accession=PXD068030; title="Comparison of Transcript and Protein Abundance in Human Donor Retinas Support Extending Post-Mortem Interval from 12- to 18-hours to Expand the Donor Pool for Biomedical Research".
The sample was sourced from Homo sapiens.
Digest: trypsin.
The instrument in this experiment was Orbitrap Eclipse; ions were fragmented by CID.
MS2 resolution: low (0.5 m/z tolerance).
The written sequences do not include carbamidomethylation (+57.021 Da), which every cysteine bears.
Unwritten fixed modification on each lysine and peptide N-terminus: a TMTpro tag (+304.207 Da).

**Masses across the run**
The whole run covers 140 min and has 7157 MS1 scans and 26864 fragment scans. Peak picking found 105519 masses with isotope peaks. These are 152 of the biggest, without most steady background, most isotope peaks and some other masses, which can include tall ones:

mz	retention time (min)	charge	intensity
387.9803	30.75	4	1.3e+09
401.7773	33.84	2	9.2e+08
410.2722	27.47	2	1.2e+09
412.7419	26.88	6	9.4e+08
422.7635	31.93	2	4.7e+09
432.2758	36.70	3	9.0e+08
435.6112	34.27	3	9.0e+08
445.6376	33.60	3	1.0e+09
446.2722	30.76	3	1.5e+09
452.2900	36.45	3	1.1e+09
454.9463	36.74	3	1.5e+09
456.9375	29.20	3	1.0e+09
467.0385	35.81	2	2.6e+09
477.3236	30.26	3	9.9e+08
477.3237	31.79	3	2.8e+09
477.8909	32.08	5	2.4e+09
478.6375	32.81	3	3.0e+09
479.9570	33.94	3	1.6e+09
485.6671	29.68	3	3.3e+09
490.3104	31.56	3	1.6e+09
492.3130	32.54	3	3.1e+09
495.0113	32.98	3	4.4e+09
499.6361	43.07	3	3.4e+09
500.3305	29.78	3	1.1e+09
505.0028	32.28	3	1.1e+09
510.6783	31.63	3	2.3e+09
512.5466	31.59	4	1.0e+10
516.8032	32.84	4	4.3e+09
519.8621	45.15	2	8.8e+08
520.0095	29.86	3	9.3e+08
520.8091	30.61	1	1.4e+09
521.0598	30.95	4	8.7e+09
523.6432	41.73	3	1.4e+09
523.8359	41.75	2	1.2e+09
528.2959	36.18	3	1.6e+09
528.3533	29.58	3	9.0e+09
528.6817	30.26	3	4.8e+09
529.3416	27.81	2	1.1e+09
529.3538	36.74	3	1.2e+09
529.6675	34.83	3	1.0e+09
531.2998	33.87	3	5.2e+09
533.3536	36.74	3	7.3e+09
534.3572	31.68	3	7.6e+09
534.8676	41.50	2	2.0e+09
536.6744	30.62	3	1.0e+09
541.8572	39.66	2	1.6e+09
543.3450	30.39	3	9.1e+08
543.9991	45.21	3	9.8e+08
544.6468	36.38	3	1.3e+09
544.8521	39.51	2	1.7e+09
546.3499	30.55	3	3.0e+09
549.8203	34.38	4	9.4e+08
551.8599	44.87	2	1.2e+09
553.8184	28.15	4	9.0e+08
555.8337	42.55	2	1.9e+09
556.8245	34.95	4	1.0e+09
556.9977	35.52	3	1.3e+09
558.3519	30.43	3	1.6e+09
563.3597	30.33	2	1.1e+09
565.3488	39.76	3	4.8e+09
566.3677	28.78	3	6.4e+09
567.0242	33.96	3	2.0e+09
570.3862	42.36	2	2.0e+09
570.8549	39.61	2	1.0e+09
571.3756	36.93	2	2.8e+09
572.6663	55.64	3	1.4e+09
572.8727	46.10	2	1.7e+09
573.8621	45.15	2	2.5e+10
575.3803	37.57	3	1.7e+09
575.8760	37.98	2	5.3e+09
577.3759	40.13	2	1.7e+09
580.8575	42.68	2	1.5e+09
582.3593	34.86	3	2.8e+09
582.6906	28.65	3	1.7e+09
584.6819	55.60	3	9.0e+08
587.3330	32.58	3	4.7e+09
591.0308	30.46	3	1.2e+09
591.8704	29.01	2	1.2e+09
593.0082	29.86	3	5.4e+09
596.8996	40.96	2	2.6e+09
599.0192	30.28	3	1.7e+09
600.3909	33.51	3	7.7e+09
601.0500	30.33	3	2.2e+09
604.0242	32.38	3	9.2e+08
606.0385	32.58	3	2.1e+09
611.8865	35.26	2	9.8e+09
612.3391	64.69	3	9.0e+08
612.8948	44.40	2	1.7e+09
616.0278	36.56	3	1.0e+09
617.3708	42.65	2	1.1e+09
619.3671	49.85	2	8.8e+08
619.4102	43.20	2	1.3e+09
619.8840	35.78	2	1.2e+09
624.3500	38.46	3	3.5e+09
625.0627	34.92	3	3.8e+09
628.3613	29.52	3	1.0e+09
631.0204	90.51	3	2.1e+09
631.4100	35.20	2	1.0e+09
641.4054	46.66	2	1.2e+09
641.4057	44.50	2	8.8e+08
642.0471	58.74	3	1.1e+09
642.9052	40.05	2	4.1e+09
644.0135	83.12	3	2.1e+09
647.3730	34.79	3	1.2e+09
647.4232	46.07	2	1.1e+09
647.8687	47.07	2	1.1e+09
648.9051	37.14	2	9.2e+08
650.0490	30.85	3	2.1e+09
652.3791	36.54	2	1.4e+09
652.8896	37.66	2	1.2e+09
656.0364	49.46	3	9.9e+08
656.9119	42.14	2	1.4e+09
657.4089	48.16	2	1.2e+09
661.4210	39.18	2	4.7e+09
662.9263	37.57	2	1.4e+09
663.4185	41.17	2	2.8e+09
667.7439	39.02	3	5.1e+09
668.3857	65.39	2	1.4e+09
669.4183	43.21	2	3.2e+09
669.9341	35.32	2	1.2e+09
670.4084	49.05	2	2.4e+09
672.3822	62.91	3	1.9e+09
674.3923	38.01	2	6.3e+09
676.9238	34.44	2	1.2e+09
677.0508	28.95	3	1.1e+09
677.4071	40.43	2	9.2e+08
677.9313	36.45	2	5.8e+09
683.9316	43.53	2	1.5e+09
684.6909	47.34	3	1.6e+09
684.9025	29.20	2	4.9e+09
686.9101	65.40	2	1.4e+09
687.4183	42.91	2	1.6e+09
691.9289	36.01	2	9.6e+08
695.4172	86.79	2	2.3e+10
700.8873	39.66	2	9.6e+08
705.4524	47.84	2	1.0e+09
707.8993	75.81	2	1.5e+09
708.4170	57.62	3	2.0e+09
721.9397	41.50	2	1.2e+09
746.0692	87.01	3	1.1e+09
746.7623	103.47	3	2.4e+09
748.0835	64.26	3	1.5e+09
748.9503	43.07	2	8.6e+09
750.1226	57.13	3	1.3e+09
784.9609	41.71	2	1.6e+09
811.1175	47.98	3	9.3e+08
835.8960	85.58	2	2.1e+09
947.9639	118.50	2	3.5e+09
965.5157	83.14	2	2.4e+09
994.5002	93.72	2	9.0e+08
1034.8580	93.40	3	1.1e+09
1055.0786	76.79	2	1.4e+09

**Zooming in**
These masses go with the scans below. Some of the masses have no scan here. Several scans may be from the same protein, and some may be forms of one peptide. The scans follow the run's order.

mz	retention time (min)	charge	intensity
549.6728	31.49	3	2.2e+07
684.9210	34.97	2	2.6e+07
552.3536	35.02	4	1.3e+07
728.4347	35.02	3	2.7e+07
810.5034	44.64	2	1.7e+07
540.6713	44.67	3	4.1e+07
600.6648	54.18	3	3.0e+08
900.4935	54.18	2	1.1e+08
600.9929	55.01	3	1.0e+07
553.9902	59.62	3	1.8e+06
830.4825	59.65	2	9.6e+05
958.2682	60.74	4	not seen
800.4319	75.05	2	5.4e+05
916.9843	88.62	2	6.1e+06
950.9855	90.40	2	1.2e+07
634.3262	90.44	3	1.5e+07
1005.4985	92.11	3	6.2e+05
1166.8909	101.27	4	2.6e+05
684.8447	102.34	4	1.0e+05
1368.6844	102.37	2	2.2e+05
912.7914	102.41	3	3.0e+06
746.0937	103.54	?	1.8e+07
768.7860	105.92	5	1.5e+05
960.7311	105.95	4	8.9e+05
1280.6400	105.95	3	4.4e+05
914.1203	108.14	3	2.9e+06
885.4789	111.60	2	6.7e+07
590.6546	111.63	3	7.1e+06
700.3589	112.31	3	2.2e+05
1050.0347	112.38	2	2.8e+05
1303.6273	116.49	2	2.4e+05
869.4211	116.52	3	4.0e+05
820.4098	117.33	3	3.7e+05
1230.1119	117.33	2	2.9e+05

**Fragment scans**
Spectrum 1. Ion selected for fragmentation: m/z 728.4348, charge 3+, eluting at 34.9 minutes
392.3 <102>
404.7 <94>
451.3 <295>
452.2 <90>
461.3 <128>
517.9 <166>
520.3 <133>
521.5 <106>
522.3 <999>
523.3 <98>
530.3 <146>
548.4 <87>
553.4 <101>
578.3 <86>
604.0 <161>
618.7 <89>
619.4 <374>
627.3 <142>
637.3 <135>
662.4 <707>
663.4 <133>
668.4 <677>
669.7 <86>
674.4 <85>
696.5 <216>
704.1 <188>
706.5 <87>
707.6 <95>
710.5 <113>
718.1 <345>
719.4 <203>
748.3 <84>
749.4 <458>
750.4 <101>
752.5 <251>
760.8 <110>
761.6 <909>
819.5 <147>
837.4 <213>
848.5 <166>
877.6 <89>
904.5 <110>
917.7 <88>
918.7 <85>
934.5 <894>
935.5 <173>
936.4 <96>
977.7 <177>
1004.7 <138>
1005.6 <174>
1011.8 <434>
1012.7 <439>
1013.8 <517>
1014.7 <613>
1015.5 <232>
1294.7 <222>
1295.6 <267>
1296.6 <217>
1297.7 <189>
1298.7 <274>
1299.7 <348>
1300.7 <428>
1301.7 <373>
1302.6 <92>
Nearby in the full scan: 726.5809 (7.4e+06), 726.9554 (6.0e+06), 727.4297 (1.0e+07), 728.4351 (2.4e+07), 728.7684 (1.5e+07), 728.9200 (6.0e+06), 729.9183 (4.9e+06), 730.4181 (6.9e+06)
Best hit: AKPEATEVSPNK (0.99)
From: Basal cell adhesion molecule (BCAM, P50895)
Fragment annotation: 404.7 (b2 2+), 451.3 (y1), 452.2 (y1 13C), 517.9 (b4 2+), 548.4 (y2-NH3), 553.4 (b5 2+), 604.0 (b6 2+), 662.4 (y3), 663.4 (y3 13C), 668.4 (b7 2+), 718.1 (b8 2+), 749.4 (y4), 750.4 (y4 13C), 752.5 (b9-H2O 2+), 761.6 (b9 2+), 848.5 (y5), 877.6 (a3), 904.5 (y11 2+), 977.7 (y6)

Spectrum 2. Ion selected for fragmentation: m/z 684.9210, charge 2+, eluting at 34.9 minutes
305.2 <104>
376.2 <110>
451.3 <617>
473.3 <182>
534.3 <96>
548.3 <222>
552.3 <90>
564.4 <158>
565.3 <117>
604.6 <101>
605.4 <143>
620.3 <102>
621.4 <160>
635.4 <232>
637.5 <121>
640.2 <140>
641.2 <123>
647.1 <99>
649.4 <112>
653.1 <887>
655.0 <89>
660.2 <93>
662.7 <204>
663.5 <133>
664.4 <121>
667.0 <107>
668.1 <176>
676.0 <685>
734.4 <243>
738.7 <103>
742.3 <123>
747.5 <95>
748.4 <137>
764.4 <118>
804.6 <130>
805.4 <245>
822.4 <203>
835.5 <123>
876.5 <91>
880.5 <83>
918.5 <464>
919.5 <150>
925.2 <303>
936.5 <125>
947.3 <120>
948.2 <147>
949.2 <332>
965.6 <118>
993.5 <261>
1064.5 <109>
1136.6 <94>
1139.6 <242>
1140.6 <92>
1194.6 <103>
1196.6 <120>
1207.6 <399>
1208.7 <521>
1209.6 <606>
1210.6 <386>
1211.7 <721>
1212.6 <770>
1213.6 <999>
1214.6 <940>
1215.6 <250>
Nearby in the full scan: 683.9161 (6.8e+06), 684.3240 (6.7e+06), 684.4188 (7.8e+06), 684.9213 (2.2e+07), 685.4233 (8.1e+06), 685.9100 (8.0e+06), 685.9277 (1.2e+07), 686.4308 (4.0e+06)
Best hit: AGTAEAIK (0.99)
From: Glutamine amidotransferase-like class 1 domain-containing protein 3, mitochondrial (GATD3, P0DPI2)
Fragment annotation: 376.2 (b1), 451.3 (y1), 534.3 (b3), 564.4 (y2), 605.4 (b4), 635.4 (y3), 676.0 (precursor-H2O 2+), 734.4 (b5), 764.4 (y4), 805.4 (b6), 835.5 (y5), 918.5 (b7), 936.5 (y6), 993.5 (y7)

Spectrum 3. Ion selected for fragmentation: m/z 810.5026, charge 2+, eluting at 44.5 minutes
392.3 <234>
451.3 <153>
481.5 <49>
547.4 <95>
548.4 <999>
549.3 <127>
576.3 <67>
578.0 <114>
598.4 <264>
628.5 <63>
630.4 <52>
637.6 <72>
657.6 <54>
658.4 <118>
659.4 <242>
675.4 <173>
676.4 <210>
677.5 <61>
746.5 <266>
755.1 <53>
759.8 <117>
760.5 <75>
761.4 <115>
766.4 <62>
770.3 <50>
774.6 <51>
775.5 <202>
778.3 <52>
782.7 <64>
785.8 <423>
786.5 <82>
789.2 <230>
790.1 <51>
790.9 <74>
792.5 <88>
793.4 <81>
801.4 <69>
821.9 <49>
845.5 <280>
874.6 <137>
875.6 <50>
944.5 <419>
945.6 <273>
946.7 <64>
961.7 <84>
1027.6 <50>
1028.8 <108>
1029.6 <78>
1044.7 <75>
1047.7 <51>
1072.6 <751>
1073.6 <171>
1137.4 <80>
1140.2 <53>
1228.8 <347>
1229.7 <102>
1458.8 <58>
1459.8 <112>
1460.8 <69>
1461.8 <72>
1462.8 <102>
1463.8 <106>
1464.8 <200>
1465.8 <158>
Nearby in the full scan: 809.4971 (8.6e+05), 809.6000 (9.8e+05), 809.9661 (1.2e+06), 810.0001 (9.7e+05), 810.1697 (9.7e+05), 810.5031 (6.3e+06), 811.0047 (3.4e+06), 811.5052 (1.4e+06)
Best hit: SPSVAVVQPK (0.99)
From: Electrogenic aspartate/glutamate antiporter SLC25A12, mitochondrial (SLC25A12, O75746)
Fragment annotation: 392.3 (b1), 451.3 (y1), 548.4 (y2 or a3), 576.3 (b3), 658.4 (y3-H2O), 659.4 (y3-NH3), 675.4 (b4), 676.4 (y3), 677.5 (y3 13C), 746.5 (b5), 775.5 (y4), 845.5 (b6), 874.6 (y5), 875.6 (y5 13C), 944.5 (b7), 945.6 (y6), 946.7 (y6 13C), 1027.6 (y7-NH3), 1072.6 (b8), 1073.6 (b8 13C), 1228.8 (y9), 1229.7 (y9 13C)

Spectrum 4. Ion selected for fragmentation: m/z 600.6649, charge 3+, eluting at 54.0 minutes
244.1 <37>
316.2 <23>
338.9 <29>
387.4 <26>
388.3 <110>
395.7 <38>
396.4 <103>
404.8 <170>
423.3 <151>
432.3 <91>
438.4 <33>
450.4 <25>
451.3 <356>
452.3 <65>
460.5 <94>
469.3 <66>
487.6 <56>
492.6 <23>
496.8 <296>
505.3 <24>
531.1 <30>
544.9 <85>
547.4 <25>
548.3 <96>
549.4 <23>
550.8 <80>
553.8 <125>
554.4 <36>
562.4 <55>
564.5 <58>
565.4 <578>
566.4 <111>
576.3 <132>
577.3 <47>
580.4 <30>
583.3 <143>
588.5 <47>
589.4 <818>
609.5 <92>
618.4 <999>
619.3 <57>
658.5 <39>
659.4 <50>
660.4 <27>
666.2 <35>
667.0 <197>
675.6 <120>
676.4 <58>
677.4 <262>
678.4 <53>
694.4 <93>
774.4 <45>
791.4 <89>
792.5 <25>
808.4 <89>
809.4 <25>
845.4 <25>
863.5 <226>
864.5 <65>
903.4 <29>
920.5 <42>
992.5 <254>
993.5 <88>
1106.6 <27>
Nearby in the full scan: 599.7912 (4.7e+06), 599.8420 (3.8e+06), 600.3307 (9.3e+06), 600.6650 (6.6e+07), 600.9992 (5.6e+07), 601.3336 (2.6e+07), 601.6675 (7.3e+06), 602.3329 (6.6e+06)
Best hit: SLATWENENK (0.99)
From: Cellular retinoic acid-binding protein 1 (CRABP1, P29762)
Fragment annotation: 404.8 (y4 2+), 423.3 (b5-H2O 2+), 432.3 (b5 2+), 451.3 (y1), 452.3 (y1 13C), 469.3 (y5 2+), 496.8 (b6 2+), 505.3 (b2), 544.9 (b7-H2O 2+), 547.4 (y2-H2O), 548.3 (a3 or y2-NH3), 562.4 (y6 2+), 565.4 (y2), 566.4 (y2 13C), 576.3 (b3), 577.3 (b3 13C), 609.5 (b8-H2O 2+), 618.4 (b8 2+), 659.4 (b4-H2O), 660.4 (b4-H2O 13C), 675.6 (b9 2+), 677.4 (b4), 678.4 (b4 13C), 694.4 (y3), 791.4 (y4-NH3), 792.5 (y4-NH3 13C), 808.4 (y4), 809.4 (y4 13C), 845.4 (b5-H2O), 863.5 (b5), 864.5 (b5 13C), 920.5 (y5-NH3), 992.5 (b6), 993.5 (b6 13C), 1106.6 (b7)

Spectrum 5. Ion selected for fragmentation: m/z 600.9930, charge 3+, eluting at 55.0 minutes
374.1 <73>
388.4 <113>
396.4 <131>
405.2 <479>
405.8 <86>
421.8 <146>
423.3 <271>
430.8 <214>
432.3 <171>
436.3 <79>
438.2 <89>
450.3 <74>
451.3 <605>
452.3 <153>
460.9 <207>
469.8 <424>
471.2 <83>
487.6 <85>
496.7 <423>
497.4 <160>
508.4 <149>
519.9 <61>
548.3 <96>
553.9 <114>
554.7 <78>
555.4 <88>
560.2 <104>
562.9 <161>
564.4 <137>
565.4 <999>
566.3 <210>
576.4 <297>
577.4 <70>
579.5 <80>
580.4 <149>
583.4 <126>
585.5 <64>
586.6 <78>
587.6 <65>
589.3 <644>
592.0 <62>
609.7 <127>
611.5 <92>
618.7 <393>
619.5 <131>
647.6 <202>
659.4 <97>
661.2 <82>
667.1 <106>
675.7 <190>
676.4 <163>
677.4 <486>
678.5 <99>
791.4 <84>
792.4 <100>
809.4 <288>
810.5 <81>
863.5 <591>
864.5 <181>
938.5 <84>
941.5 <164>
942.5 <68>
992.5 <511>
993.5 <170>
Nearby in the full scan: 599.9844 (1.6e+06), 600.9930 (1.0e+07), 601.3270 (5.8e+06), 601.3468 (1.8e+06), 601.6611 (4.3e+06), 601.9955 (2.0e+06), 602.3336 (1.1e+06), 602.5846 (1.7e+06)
Against scan 4, the neutral mass is about 0.98 Da heavier. The peaks in common include that scan's b5, b5 2+, b6, b6 2+, b8 2+, y1, y2 and y4 2+.
Best hit: SLATWEN(deam)ENK (0.65) / SLATWENEN(deam)K (0.30)
Localization is not certain.
From: Cellular retinoic acid-binding protein 1 (CRABP1, P29762)
Fragment annotation for the first candidate: 405.2 (y4 2+), 432.3 (b5 2+), 451.3 (y1), 452.3 (y1 13C), 469.8 (y5 2+), 496.7 (b6 2+), 548.3 (a3 or y2-NH3), 562.9 (y6 2+), 565.4 (y2), 566.3 (y2 13C), 576.4 (b3), 577.4 (b3 13C), 618.7 (b8 2+), 659.4 (b4-H2O), 677.4 (b4), 678.5 (b4 13C), 791.4 (y4-H2O), 792.4 (y4-NH3), 809.4 (y4), 810.5 (y4 13C), 863.5 (b5), 864.5 (b5 13C), 938.5 (y5), 992.5 (b6), 993.5 (b6 13C)

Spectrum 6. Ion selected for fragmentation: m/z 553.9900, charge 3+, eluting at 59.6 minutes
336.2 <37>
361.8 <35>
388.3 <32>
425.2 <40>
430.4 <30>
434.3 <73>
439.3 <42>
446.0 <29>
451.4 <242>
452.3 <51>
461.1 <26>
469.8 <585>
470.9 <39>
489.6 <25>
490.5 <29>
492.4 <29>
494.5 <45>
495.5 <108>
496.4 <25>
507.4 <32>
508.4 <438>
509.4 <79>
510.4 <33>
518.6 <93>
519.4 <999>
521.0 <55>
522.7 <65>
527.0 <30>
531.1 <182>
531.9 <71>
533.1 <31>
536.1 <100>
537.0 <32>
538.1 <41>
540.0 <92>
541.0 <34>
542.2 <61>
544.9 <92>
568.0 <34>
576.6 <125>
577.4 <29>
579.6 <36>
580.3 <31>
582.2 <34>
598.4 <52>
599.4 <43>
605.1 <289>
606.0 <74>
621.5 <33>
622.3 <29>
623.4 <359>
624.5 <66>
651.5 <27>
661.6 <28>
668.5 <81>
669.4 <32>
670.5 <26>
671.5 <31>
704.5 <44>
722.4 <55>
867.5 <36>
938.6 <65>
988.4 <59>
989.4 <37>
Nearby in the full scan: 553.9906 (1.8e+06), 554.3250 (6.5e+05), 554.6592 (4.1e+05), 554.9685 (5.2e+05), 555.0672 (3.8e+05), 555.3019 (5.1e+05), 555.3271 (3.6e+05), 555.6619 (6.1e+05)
Best hit: NLSTFAVDGK (0.99)
From: Glutamine amidotransferase-like class 1 domain-containing protein 3, mitochondrial (GATD3, P0DPI2)
Fragment annotation: 451.4 (y1), 452.3 (y1 13C), 469.8 (b6 2+), 508.4 (y2), 509.4 (y2 13C), 519.4 (b7 2+), 605.1 (b9 2+), 621.5 (y9 2+), 623.4 (y3), 624.5 (y3 13C), 704.5 (y4-H2O), 722.4 (y4), 867.5 (b5), 938.6 (b6)

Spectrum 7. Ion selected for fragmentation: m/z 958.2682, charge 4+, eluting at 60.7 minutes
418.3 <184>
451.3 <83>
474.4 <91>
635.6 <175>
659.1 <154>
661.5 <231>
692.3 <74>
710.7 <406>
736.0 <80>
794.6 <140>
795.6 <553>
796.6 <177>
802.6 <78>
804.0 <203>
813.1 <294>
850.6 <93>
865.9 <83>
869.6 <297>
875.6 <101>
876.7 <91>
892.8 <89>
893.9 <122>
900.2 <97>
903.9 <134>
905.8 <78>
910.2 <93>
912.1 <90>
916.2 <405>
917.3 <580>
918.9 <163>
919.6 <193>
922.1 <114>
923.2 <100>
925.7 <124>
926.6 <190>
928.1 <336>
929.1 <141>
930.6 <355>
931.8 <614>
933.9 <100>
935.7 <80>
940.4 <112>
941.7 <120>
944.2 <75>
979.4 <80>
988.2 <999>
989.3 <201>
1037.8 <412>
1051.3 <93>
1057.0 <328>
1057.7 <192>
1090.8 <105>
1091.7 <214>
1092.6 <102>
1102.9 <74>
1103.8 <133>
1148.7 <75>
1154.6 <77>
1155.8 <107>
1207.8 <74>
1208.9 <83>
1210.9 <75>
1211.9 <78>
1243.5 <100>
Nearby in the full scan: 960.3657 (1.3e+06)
Best hit: IPSVTSGTTSSSNTMVAPTDGNPDNKPIK at M+1 (0.98)
From: Protein furry homolog-like (FRYL, O94915)
Fragment annotation: 418.3 (b1), 451.3 (y1), 661.5 (y3), 692.3 (y14 3+), 710.7 (y7 2+), 736.0 (y15 3+), 802.6 (b5), 804.0 (b14-H2O 2+), 813.1 (b14 2+), 869.6 (b15-H2O 2+), 928.1 (b16 2+), 988.2 (y13 2+), 1037.8 (y14 2+), 1102.9 (y15 2+), 1207.8 (y5), 1210.9 (y17 2+)

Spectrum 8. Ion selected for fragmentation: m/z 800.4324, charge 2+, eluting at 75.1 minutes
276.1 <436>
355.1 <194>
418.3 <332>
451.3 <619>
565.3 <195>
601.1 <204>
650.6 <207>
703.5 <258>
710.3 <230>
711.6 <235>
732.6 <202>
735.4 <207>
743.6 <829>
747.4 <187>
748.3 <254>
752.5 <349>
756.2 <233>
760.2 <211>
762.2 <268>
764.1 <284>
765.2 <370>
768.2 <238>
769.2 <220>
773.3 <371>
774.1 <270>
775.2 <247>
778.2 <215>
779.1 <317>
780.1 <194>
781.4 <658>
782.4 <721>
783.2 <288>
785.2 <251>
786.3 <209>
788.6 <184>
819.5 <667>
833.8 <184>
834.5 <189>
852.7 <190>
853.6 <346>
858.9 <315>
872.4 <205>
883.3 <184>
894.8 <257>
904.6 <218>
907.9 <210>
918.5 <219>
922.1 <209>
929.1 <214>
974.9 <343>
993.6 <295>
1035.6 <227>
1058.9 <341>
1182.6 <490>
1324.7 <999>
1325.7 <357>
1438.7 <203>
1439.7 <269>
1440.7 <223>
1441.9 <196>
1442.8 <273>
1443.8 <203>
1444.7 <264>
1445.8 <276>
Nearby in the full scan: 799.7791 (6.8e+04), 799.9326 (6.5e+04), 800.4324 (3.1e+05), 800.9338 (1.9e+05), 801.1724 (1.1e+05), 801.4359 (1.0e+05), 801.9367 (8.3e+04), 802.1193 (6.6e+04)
Best hit: IFTDLVSEDTR (0.99)
From: Nuclear protein localization protein 4 homolog (NPLOC4, Q8TAT6)
Fragment annotation: 276.1 (y2), 418.3 (b1), 565.3 (b2), 781.4 (b4), 819.5 (y7), 993.6 (b6), 1035.6 (y9), 1182.6 (y10), 1324.7 (b9), 1325.7 (b9 13C)

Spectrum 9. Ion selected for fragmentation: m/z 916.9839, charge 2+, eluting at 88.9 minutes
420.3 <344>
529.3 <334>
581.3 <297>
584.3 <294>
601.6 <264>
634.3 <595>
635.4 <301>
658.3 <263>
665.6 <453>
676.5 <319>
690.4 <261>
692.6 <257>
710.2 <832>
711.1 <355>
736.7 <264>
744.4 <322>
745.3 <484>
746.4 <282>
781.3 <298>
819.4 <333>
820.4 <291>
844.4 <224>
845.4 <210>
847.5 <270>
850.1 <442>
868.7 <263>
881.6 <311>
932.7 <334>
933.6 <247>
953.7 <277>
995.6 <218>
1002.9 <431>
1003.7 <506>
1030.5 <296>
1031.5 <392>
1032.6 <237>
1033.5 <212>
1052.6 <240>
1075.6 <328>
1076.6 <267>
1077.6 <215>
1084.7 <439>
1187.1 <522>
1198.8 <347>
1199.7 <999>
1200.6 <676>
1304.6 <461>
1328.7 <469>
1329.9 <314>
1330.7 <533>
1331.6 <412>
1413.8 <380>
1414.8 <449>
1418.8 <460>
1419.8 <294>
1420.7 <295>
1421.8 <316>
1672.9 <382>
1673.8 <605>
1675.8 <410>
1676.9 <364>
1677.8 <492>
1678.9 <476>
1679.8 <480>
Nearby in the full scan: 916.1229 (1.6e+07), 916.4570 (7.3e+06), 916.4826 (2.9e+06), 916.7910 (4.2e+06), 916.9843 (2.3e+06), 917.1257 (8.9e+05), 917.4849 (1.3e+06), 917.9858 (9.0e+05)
Best hit: unassigned

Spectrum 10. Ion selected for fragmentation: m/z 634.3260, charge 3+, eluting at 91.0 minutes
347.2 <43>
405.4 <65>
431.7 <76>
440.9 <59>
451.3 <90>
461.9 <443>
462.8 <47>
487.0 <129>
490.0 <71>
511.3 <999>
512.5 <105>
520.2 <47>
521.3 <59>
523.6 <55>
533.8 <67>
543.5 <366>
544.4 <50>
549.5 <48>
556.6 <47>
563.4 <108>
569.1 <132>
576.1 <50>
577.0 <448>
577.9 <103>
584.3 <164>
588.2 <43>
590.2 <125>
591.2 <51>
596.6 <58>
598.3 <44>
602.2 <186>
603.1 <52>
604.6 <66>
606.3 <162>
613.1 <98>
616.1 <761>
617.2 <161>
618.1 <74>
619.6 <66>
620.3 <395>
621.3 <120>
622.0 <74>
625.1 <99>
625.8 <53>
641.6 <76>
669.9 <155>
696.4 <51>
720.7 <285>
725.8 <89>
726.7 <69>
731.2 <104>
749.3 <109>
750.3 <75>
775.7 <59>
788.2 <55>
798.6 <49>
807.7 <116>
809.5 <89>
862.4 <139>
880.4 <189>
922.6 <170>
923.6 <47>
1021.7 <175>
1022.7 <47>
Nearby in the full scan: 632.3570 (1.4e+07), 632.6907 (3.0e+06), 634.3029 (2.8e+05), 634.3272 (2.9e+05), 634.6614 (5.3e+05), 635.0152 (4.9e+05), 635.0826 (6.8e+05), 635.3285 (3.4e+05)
Best hit: DYLLLVMEGTDDGR (0.99)
From: Adipocyte plasma membrane-associated protein (APMAP, Q9HDC9)
Fragment annotation: 347.2 (y3), 440.9 (y8 2+), 461.9 (b5 2+), 511.3 (b6 2+), 563.4 (y5), 577.0 (b7 2+), 602.2 (y6-H2O), 603.1 (y6-H2O 13C), 620.3 (y6), 621.3 (y6 13C), 641.6 (b8 2+), 669.9 (b9 2+), 696.4 (b3), 720.7 (b10 2+), 749.3 (y7), 809.5 (b4), 862.4 (y8-H2O), 880.4 (y8), 922.6 (b5), 923.6 (b5 13C), 1021.7 (b6), 1022.7 (b6 13C)

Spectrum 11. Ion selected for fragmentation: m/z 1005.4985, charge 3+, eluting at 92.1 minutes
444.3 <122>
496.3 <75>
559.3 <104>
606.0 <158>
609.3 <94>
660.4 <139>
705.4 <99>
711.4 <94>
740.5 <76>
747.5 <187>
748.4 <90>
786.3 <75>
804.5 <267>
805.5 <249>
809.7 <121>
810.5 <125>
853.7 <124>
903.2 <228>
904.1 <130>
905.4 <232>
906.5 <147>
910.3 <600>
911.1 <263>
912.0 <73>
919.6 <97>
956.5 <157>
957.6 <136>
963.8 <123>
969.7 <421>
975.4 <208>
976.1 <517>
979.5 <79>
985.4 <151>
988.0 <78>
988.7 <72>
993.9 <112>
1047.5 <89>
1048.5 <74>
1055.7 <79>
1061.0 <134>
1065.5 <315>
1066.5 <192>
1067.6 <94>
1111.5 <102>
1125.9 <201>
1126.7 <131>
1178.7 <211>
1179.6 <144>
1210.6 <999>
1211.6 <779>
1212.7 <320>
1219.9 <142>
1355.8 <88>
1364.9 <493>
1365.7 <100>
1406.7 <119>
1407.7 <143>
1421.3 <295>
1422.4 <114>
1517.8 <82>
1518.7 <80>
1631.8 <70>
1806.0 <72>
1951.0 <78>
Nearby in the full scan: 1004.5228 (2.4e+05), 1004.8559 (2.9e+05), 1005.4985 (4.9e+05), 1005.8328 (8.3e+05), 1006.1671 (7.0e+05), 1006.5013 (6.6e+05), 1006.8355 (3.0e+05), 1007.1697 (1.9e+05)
Best hit: AESIDCMVPVTESLLCTGSTDGVIR (0.99)
From: WD repeat-containing protein 55 (WDR55, Q9H6Y2)
Fragment annotation: 444.3 (y4), 559.3 (y5), 606.0 (b8 2+), 660.4 (y6), 705.4 (b4), 747.5 (y7), 748.4 (y7 13C), 786.3 (y8-H2O), 804.5 (y8), 903.2 (y17 2+), 905.4 (y9), 906.5 (y9 13C), 910.3 (b14-H2O 2+), 975.4 (b15 2+), 1047.5 (y10-H2O), 1055.7 (b16 2+), 1065.5 (y10), 1066.5 (y10 13C), 1111.5 (b7), 1125.9 (b18-H2O 2+), 1210.6 (b8), 1211.6 (b8 13C), 1219.9 (b20-H2O 2+), 1406.7 (b10)

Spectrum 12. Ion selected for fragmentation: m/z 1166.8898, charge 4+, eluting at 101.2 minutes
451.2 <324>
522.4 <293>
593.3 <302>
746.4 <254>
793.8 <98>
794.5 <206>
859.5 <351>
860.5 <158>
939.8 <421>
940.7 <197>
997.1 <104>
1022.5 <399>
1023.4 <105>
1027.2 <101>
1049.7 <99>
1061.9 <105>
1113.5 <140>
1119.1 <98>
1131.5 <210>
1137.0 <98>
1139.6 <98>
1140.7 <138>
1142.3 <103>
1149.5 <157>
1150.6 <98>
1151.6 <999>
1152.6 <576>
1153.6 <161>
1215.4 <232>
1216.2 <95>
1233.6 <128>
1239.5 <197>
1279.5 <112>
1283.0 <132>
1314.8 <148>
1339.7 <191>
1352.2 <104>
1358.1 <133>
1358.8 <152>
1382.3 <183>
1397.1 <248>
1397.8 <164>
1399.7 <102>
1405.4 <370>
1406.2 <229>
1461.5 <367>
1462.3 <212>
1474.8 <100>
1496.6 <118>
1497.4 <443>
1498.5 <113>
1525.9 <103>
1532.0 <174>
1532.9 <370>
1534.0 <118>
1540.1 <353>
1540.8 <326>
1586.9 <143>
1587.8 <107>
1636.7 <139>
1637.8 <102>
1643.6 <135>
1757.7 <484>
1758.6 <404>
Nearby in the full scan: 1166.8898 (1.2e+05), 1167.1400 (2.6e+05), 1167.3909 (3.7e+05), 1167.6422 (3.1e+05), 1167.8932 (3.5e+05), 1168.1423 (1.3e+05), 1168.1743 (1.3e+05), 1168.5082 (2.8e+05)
Best hit: AEVAAIYEPPQIGTQN(deam)SLELLEDPKAEVVDEIAAK (0.50) / AEVAAIYEPPQ(deam)IGTQNSLELLEDPKAEVVDEIAAK (0.05) / AEVAAIYEPPQIGTQ(deam)NSLELLEDPKAEVVDEIAAK (0.05)
Localization is not certain.
From: Nuclear protein localization protein 4 homolog (NPLOC4, Q8TAT6), if the peptide is right
Fragment annotation for the first candidate: 451.2 (y1), 522.4 (y2), 593.3 (y3), 746.4 (b5), 859.5 (b6), 860.5 (b6 13C), 939.8 (y12 2+), 997.1 (y13 2+), 1022.5 (b7), 1023.4 (b7 13C), 1027.2 (y23 3+), 1049.7 (y7), 1061.9 (y14 2+), 1139.6 (y26 3+), 1151.6 (b8), 1152.6 (b8 13C), 1239.5 (y17 2+), 1339.7 (y19 2+), 1397.1 (y20 2+), 1540.1 (y23 2+), 1586.9 (b12), 1587.8 (b12 13C), 1757.7 (y27 2+)

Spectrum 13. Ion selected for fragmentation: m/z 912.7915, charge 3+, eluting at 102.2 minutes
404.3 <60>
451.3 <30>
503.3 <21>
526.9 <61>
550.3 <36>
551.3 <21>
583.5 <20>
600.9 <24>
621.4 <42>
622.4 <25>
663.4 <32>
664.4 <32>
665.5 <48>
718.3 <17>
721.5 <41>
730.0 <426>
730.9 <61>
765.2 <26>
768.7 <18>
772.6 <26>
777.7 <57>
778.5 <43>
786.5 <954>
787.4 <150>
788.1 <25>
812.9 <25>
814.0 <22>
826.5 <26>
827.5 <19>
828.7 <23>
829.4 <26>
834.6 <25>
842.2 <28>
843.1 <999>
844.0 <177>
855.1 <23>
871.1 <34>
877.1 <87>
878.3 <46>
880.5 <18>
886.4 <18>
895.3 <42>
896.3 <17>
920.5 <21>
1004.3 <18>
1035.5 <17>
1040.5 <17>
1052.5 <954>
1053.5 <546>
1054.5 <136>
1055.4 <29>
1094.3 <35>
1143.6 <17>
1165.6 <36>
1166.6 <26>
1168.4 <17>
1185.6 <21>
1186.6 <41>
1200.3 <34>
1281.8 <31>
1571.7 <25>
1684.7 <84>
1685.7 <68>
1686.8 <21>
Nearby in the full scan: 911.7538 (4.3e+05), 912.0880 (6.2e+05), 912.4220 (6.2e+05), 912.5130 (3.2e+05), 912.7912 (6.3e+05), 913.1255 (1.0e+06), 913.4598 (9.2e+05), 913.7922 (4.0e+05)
Best hit: VFIM(ox)DNCEELIPEYLN(deam)FIR (0.95)
From: Heat shock protein HSP 90-alpha (HSP90AA1, P07900)
Fragment annotation: 404.3 (b1), 526.9 (y8 2+), 550.3 (y4), 663.4 (y5), 664.4 (b3), 730.0 (b9 2+), 786.5 (b10 2+), 826.5 (y6), 843.1 (b11 2+), 1040.5 (b6), 1052.5 (y8), 1053.5 (y8 13C), 1165.6 (y9), 1166.6 (y9 13C), 1281.8 (b18 2+), 1571.7 (b10), 1684.7 (b11), 1685.7 (b11 13C)

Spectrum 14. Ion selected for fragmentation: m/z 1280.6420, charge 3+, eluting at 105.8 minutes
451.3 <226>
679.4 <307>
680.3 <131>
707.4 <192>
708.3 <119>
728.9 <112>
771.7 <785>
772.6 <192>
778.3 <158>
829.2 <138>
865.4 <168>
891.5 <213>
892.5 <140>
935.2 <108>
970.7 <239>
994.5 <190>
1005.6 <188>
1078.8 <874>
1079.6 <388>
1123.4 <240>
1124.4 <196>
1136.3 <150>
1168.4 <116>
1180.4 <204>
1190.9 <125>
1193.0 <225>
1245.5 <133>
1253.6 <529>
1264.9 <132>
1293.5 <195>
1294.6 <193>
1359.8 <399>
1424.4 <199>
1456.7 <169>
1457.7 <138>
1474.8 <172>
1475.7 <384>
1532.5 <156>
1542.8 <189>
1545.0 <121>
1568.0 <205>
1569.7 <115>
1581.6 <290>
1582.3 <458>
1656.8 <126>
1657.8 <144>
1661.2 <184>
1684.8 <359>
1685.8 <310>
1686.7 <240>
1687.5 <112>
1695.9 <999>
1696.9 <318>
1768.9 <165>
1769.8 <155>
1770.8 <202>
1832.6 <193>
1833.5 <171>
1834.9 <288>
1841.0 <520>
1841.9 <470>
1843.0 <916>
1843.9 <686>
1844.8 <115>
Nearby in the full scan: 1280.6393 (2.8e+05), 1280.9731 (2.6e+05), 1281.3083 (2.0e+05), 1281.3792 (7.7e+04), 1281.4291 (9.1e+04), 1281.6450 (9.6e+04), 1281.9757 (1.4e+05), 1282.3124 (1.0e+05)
Best hit: SEGEASEEGLYLDSEAVLDYVMTRPDLDK (0.99)
From: Protein ABHD13 (ABHD13, Q7L211)
Fragment annotation: 451.3 (y1), 679.4 (y3), 680.3 (y3 13C), 707.4 (b4), 771.7 (y10 2+), 778.3 (b5), 829.2 (y11 2+), 865.4 (b6), 891.5 (y5), 892.5 (y5 13C), 935.2 (y13 2+), 970.7 (y14 2+), 994.5 (b7), 1078.8 (y16 2+), 1123.4 (b8), 1124.4 (b8 13C), 1136.3 (y17 2+), 1180.4 (b9), 1193.0 (y18 2+), 1293.5 (b10), 1294.6 (b10 13C), 1456.7 (b11), 1457.7 (b11 13C), 1569.7 (b12), 1581.6 (b26 2+), 1656.8 (y11 or a13), 1684.8 (b13), 1685.8 (b13 13C)

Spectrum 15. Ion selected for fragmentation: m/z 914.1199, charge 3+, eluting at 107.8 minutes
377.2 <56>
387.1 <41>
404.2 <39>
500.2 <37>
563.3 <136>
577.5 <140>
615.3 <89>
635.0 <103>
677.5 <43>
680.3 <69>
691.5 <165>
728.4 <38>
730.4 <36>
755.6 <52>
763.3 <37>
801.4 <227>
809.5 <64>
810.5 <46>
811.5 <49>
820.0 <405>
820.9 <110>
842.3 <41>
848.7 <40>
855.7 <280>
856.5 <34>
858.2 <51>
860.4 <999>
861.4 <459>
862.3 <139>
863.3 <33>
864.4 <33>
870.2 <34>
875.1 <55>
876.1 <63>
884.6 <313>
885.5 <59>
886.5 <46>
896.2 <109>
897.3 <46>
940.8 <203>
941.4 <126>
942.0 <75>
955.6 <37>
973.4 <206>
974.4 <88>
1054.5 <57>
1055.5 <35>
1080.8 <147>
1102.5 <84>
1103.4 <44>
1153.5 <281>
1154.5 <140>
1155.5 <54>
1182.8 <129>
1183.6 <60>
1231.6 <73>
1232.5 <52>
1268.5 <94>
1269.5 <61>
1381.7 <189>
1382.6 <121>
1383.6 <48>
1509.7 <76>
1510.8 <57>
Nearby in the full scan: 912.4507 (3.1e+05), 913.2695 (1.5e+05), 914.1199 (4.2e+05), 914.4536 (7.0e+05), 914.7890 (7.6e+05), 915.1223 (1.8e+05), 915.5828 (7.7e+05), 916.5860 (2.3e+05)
Best hit: VFEEMNVDLQEELPSLWN(deam)SR (0.90)
From: Myc box-dependent-interacting protein 1 (BIN1, O00499)
Fragment annotation: 377.2 (y3), 404.2 (b1), 563.3 (y4), 577.5 (b7 2+), 635.0 (b8 2+), 691.5 (b9 2+), 755.6 (b10 2+), 763.3 (y6), 809.5 (b4), 820.0 (b11 2+), 842.3 (y7-H2O), 860.4 (y7), 861.4 (y7 13C), 884.6 (b12 2+), 940.8 (b13 2+), 973.4 (y8), 974.4 (y8 13C), 1054.5 (b6), 1055.5 (b6 13C), 1080.8 (b16-H2O 2+), 1102.5 (y9), 1103.4 (y9 13C), 1153.5 (b7), 1154.5 (b7 13C), 1182.8 (b17 2+), 1231.6 (y10), 1232.5 (y10 13C), 1268.5 (b8), 1269.5 (b8 13C), 1381.7 (b9), 1382.6 (b9 13C), 1509.7 (b10), 1510.8 (b10 13C)

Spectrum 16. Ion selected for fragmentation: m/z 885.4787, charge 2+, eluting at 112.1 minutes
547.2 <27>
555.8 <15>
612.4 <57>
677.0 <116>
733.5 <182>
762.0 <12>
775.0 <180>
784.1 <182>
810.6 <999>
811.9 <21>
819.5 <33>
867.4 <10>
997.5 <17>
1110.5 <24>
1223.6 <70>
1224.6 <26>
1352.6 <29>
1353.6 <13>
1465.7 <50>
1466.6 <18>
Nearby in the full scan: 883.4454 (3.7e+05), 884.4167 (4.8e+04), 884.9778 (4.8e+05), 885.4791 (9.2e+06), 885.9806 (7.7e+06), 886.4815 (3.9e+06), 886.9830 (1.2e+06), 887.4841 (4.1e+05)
Best hit: TELDSFLIEITAN (0.90)
From: 6-phosphogluconate dehydrogenase, decarboxylating (PGD, P52209)
Fragment annotation: 547.2 (y5), 997.5 (b6), 1110.5 (b7), 1223.6 (b8), 1224.6 (b8 13C), 1352.6 (b9), 1353.6 (b9 13C), 1465.7 (b10), 1466.6 (b10 13C)

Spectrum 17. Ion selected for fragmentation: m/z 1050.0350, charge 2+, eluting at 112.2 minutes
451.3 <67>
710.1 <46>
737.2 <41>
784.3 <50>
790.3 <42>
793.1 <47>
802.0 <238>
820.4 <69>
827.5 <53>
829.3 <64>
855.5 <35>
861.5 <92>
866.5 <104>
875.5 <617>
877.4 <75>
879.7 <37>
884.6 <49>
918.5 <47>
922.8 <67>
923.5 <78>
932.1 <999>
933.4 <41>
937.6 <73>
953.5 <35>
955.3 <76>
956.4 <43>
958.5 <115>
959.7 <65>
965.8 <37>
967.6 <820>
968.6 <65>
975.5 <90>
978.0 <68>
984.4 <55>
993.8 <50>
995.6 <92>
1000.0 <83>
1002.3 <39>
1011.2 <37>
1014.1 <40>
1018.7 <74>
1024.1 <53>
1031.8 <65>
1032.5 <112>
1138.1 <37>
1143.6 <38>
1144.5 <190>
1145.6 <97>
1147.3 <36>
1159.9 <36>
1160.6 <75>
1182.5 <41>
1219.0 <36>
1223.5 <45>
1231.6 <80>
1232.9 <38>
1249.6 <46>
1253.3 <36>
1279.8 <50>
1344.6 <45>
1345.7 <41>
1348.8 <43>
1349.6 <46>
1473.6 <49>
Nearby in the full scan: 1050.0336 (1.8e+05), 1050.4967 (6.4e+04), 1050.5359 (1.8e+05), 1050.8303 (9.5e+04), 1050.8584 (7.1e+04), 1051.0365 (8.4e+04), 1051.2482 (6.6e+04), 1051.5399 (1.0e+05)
Best hit: ANQDSGPGLSLEEFIAF (0.90)
From: Reticulocalbin-2 (RCN2, Q14257)
Fragment annotation: 820.4 (b5), 877.4 (b6), 1144.5 (b9), 1145.6 (b9 13C), 1231.6 (b10), 1344.6 (b11), 1345.7 (b11 13C)

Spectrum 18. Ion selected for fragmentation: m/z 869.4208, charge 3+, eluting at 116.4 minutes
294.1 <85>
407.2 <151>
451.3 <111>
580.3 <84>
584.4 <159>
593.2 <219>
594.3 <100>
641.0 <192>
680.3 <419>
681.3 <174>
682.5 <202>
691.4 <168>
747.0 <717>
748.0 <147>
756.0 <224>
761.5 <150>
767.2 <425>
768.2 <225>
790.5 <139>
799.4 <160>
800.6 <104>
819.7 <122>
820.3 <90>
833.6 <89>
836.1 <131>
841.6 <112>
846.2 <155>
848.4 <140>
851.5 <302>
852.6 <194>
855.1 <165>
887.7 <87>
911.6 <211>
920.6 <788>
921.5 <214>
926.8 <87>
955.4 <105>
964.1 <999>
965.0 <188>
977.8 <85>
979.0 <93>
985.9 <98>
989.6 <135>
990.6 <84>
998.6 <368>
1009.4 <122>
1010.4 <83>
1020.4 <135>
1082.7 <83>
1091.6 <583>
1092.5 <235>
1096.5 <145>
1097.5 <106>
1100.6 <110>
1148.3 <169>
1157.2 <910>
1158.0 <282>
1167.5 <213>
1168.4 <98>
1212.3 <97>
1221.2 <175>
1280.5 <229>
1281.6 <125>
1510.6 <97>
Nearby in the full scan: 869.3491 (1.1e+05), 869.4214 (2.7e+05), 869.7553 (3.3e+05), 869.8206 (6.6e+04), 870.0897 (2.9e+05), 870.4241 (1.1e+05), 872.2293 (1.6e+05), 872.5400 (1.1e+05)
Best hit: IDLDSDGFLTESELSSWIQM(ox) (0.90)
From: Reticulocalbin-2 (RCN2, Q14257)
Fragment annotation: 294.1 (y2), 407.2 (y3), 593.2 (y4), 594.3 (y4 13C), 680.3 (y5), 681.3 (y5 13C), 682.5 (b10-H2O 2+), 691.4 (b10 2+), 747.0 (b11-H2O 2+), 756.0 (b11 2+), 761.5 (b4), 767.2 (y6), 768.2 (y6 13C), 790.5 (b12-H2O 2+), 799.4 (b12 2+), 848.4 (b5), 855.1 (b13-H2O 2+), 911.6 (b14-H2O 2+), 920.6 (b14 2+), 964.1 (b15 2+), 998.6 (b16-H2O 2+), 1009.4 (y8), 1010.4 (y8 13C), 1020.4 (b7), 1091.6 (b17-H2O 2+), 1096.5 (y9), 1097.5 (y9 13C), 1100.6 (b17 2+), 1157.2 (b18 2+), 1167.5 (b8), 1168.4 (b8 13C), 1221.2 (b19 2+), 1280.5 (b9), 1281.6 (b9 13C), 1510.6 (b11)

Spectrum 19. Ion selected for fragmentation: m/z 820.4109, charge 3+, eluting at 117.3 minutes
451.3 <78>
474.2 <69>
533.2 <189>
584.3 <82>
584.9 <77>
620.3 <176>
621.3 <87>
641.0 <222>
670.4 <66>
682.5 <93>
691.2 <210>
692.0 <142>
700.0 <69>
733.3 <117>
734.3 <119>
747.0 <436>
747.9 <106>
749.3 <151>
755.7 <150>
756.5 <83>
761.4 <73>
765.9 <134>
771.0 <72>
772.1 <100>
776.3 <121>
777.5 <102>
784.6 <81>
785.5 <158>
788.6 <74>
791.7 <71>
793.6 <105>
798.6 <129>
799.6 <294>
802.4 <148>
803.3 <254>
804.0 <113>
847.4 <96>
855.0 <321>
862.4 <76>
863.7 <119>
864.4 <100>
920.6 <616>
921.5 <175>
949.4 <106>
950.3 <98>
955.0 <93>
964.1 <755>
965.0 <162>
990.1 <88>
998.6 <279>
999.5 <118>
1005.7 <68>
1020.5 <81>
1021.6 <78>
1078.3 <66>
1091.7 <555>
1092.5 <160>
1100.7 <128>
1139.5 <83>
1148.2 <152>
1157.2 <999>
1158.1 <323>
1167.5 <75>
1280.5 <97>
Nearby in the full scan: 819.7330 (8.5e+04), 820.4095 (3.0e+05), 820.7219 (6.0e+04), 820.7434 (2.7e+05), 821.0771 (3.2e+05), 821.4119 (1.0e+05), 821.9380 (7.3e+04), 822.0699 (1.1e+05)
Relative to scan 18, the neutral mass is about 147.03 Da lighter. Shared peaks include that scan's b7, b8, b9, b12 2+, b14 2+, b15 2+, b17 2+ and b18 2+. Moved by the same mass: that scan's y6 to 620.3 (y5 here), y8 to 862.4 (y7 here), y9 to 949.4 (y8 here).
Best hit: IDLDSDGFLTESELSSWIQ (0.90)
From: Reticulocalbin-2 (RCN2, Q14257)
Fragment annotation: 533.2 (y4 or b2), 620.3 (y5), 621.3 (y5 13C), 641.0 (b9 2+), 682.5 (b10-H2O 2+), 733.3 (y6), 747.0 (b11-H2O 2+), 761.4 (b4), 799.6 (b12 2+), 855.0 (b13-H2O 2+), 862.4 (y7), 920.6 (b14 2+), 949.4 (y8), 964.1 (b15 2+), 998.6 (b16-H2O 2+), 1020.5 (b7), 1078.3 (y9), 1091.7 (b17-H2O 2+), 1100.7 (b17 2+), 1148.2 (b18-H2O 2+), 1157.2 (b18 2+), 1167.5 (b8), 1280.5 (b9)

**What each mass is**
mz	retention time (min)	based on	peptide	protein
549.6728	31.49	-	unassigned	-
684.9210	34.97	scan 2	AGTAEAIK	GATD3
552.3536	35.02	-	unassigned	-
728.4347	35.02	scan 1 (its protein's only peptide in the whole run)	AKPEATEVSPNK	BCAM (rests on one peptide)
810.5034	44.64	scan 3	SPSVAVVQPK	SLC25A12
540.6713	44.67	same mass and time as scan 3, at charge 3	SPSVAVVQPK	SLC25A12
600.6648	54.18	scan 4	SLATWENENK	CRABP1
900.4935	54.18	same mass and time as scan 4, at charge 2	SLATWENENK	CRABP1
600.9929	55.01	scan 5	SLATWEN(deam)ENK (site uncertain)	CRABP1
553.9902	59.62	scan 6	NLSTFAVDGK	GATD3
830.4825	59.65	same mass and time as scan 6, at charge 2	NLSTFAVDGK	GATD3
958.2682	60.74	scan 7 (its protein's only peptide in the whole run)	IPSVTSGTTSSSNTMVAPTDGNPDNKPIK at M+1	FRYL (rests on one peptide)
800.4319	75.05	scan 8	IFTDLVSEDTR	NPLOC4
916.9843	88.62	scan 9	unassigned	-
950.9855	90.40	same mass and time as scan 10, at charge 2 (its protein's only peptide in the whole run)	DYLLLVMEGTDDGR	APMAP (rests on one peptide)
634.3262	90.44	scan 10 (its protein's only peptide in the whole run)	DYLLLVMEGTDDGR	APMAP (rests on one peptide)
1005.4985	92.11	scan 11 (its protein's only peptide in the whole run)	AESIDCMVPVTESLLCTGSTDGVIR	WDR55 (rests on one peptide)
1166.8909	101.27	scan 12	AEVAAIYEPPQIGTQN(deam)SLELLEDPKAEVVDEIAAK (uncertain)	NPLOC4, if the peptide is right
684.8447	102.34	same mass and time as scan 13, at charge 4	VFIM(ox)DNCEELIPEYLN(deam)FIR	HSP90AA1
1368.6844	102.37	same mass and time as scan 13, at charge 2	VFIM(ox)DNCEELIPEYLN(deam)FIR	HSP90AA1
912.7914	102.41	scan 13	VFIM(ox)DNCEELIPEYLN(deam)FIR	HSP90AA1
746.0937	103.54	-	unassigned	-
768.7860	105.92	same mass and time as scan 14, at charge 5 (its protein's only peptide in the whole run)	SEGEASEEGLYLDSEAVLDYVMTRPDLDK	ABHD13 (rests on one peptide)
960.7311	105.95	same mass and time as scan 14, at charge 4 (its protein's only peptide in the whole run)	SEGEASEEGLYLDSEAVLDYVMTRPDLDK	ABHD13 (rests on one peptide)
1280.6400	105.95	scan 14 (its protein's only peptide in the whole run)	SEGEASEEGLYLDSEAVLDYVMTRPDLDK	ABHD13 (rests on one peptide)
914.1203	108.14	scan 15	VFEEMNVDLQEELPSLWN(deam)SR	BIN1
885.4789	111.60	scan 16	TELDSFLIEITAN	PGD
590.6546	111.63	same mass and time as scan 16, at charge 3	TELDSFLIEITAN	PGD
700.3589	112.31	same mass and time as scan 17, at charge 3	ANQDSGPGLSLEEFIAF	RCN2
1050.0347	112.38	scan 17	ANQDSGPGLSLEEFIAF	RCN2
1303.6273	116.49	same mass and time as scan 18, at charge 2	IDLDSDGFLTESELSSWIQM(ox)	RCN2
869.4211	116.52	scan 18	IDLDSDGFLTESELSSWIQM(ox)	RCN2
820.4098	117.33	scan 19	IDLDSDGFLTESELSSWIQ	RCN2
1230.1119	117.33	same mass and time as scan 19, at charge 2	IDLDSDGFLTESELSSWIQ	RCN2

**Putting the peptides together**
- Scans 2 and 6: 2 peptides of Glutamine amidotransferase-like class 1 domain-containing protein 3, mitochondrial (GATD3, P0DPI2). These scans cover residues 142-151 and 207-214 of its 268 residues.
- Scans 17, 18 and 19: 3 peptides of Reticulocalbin-2 (RCN2, Q14257). These scans cover residues 73-92 and 161-177 of its 317 residues.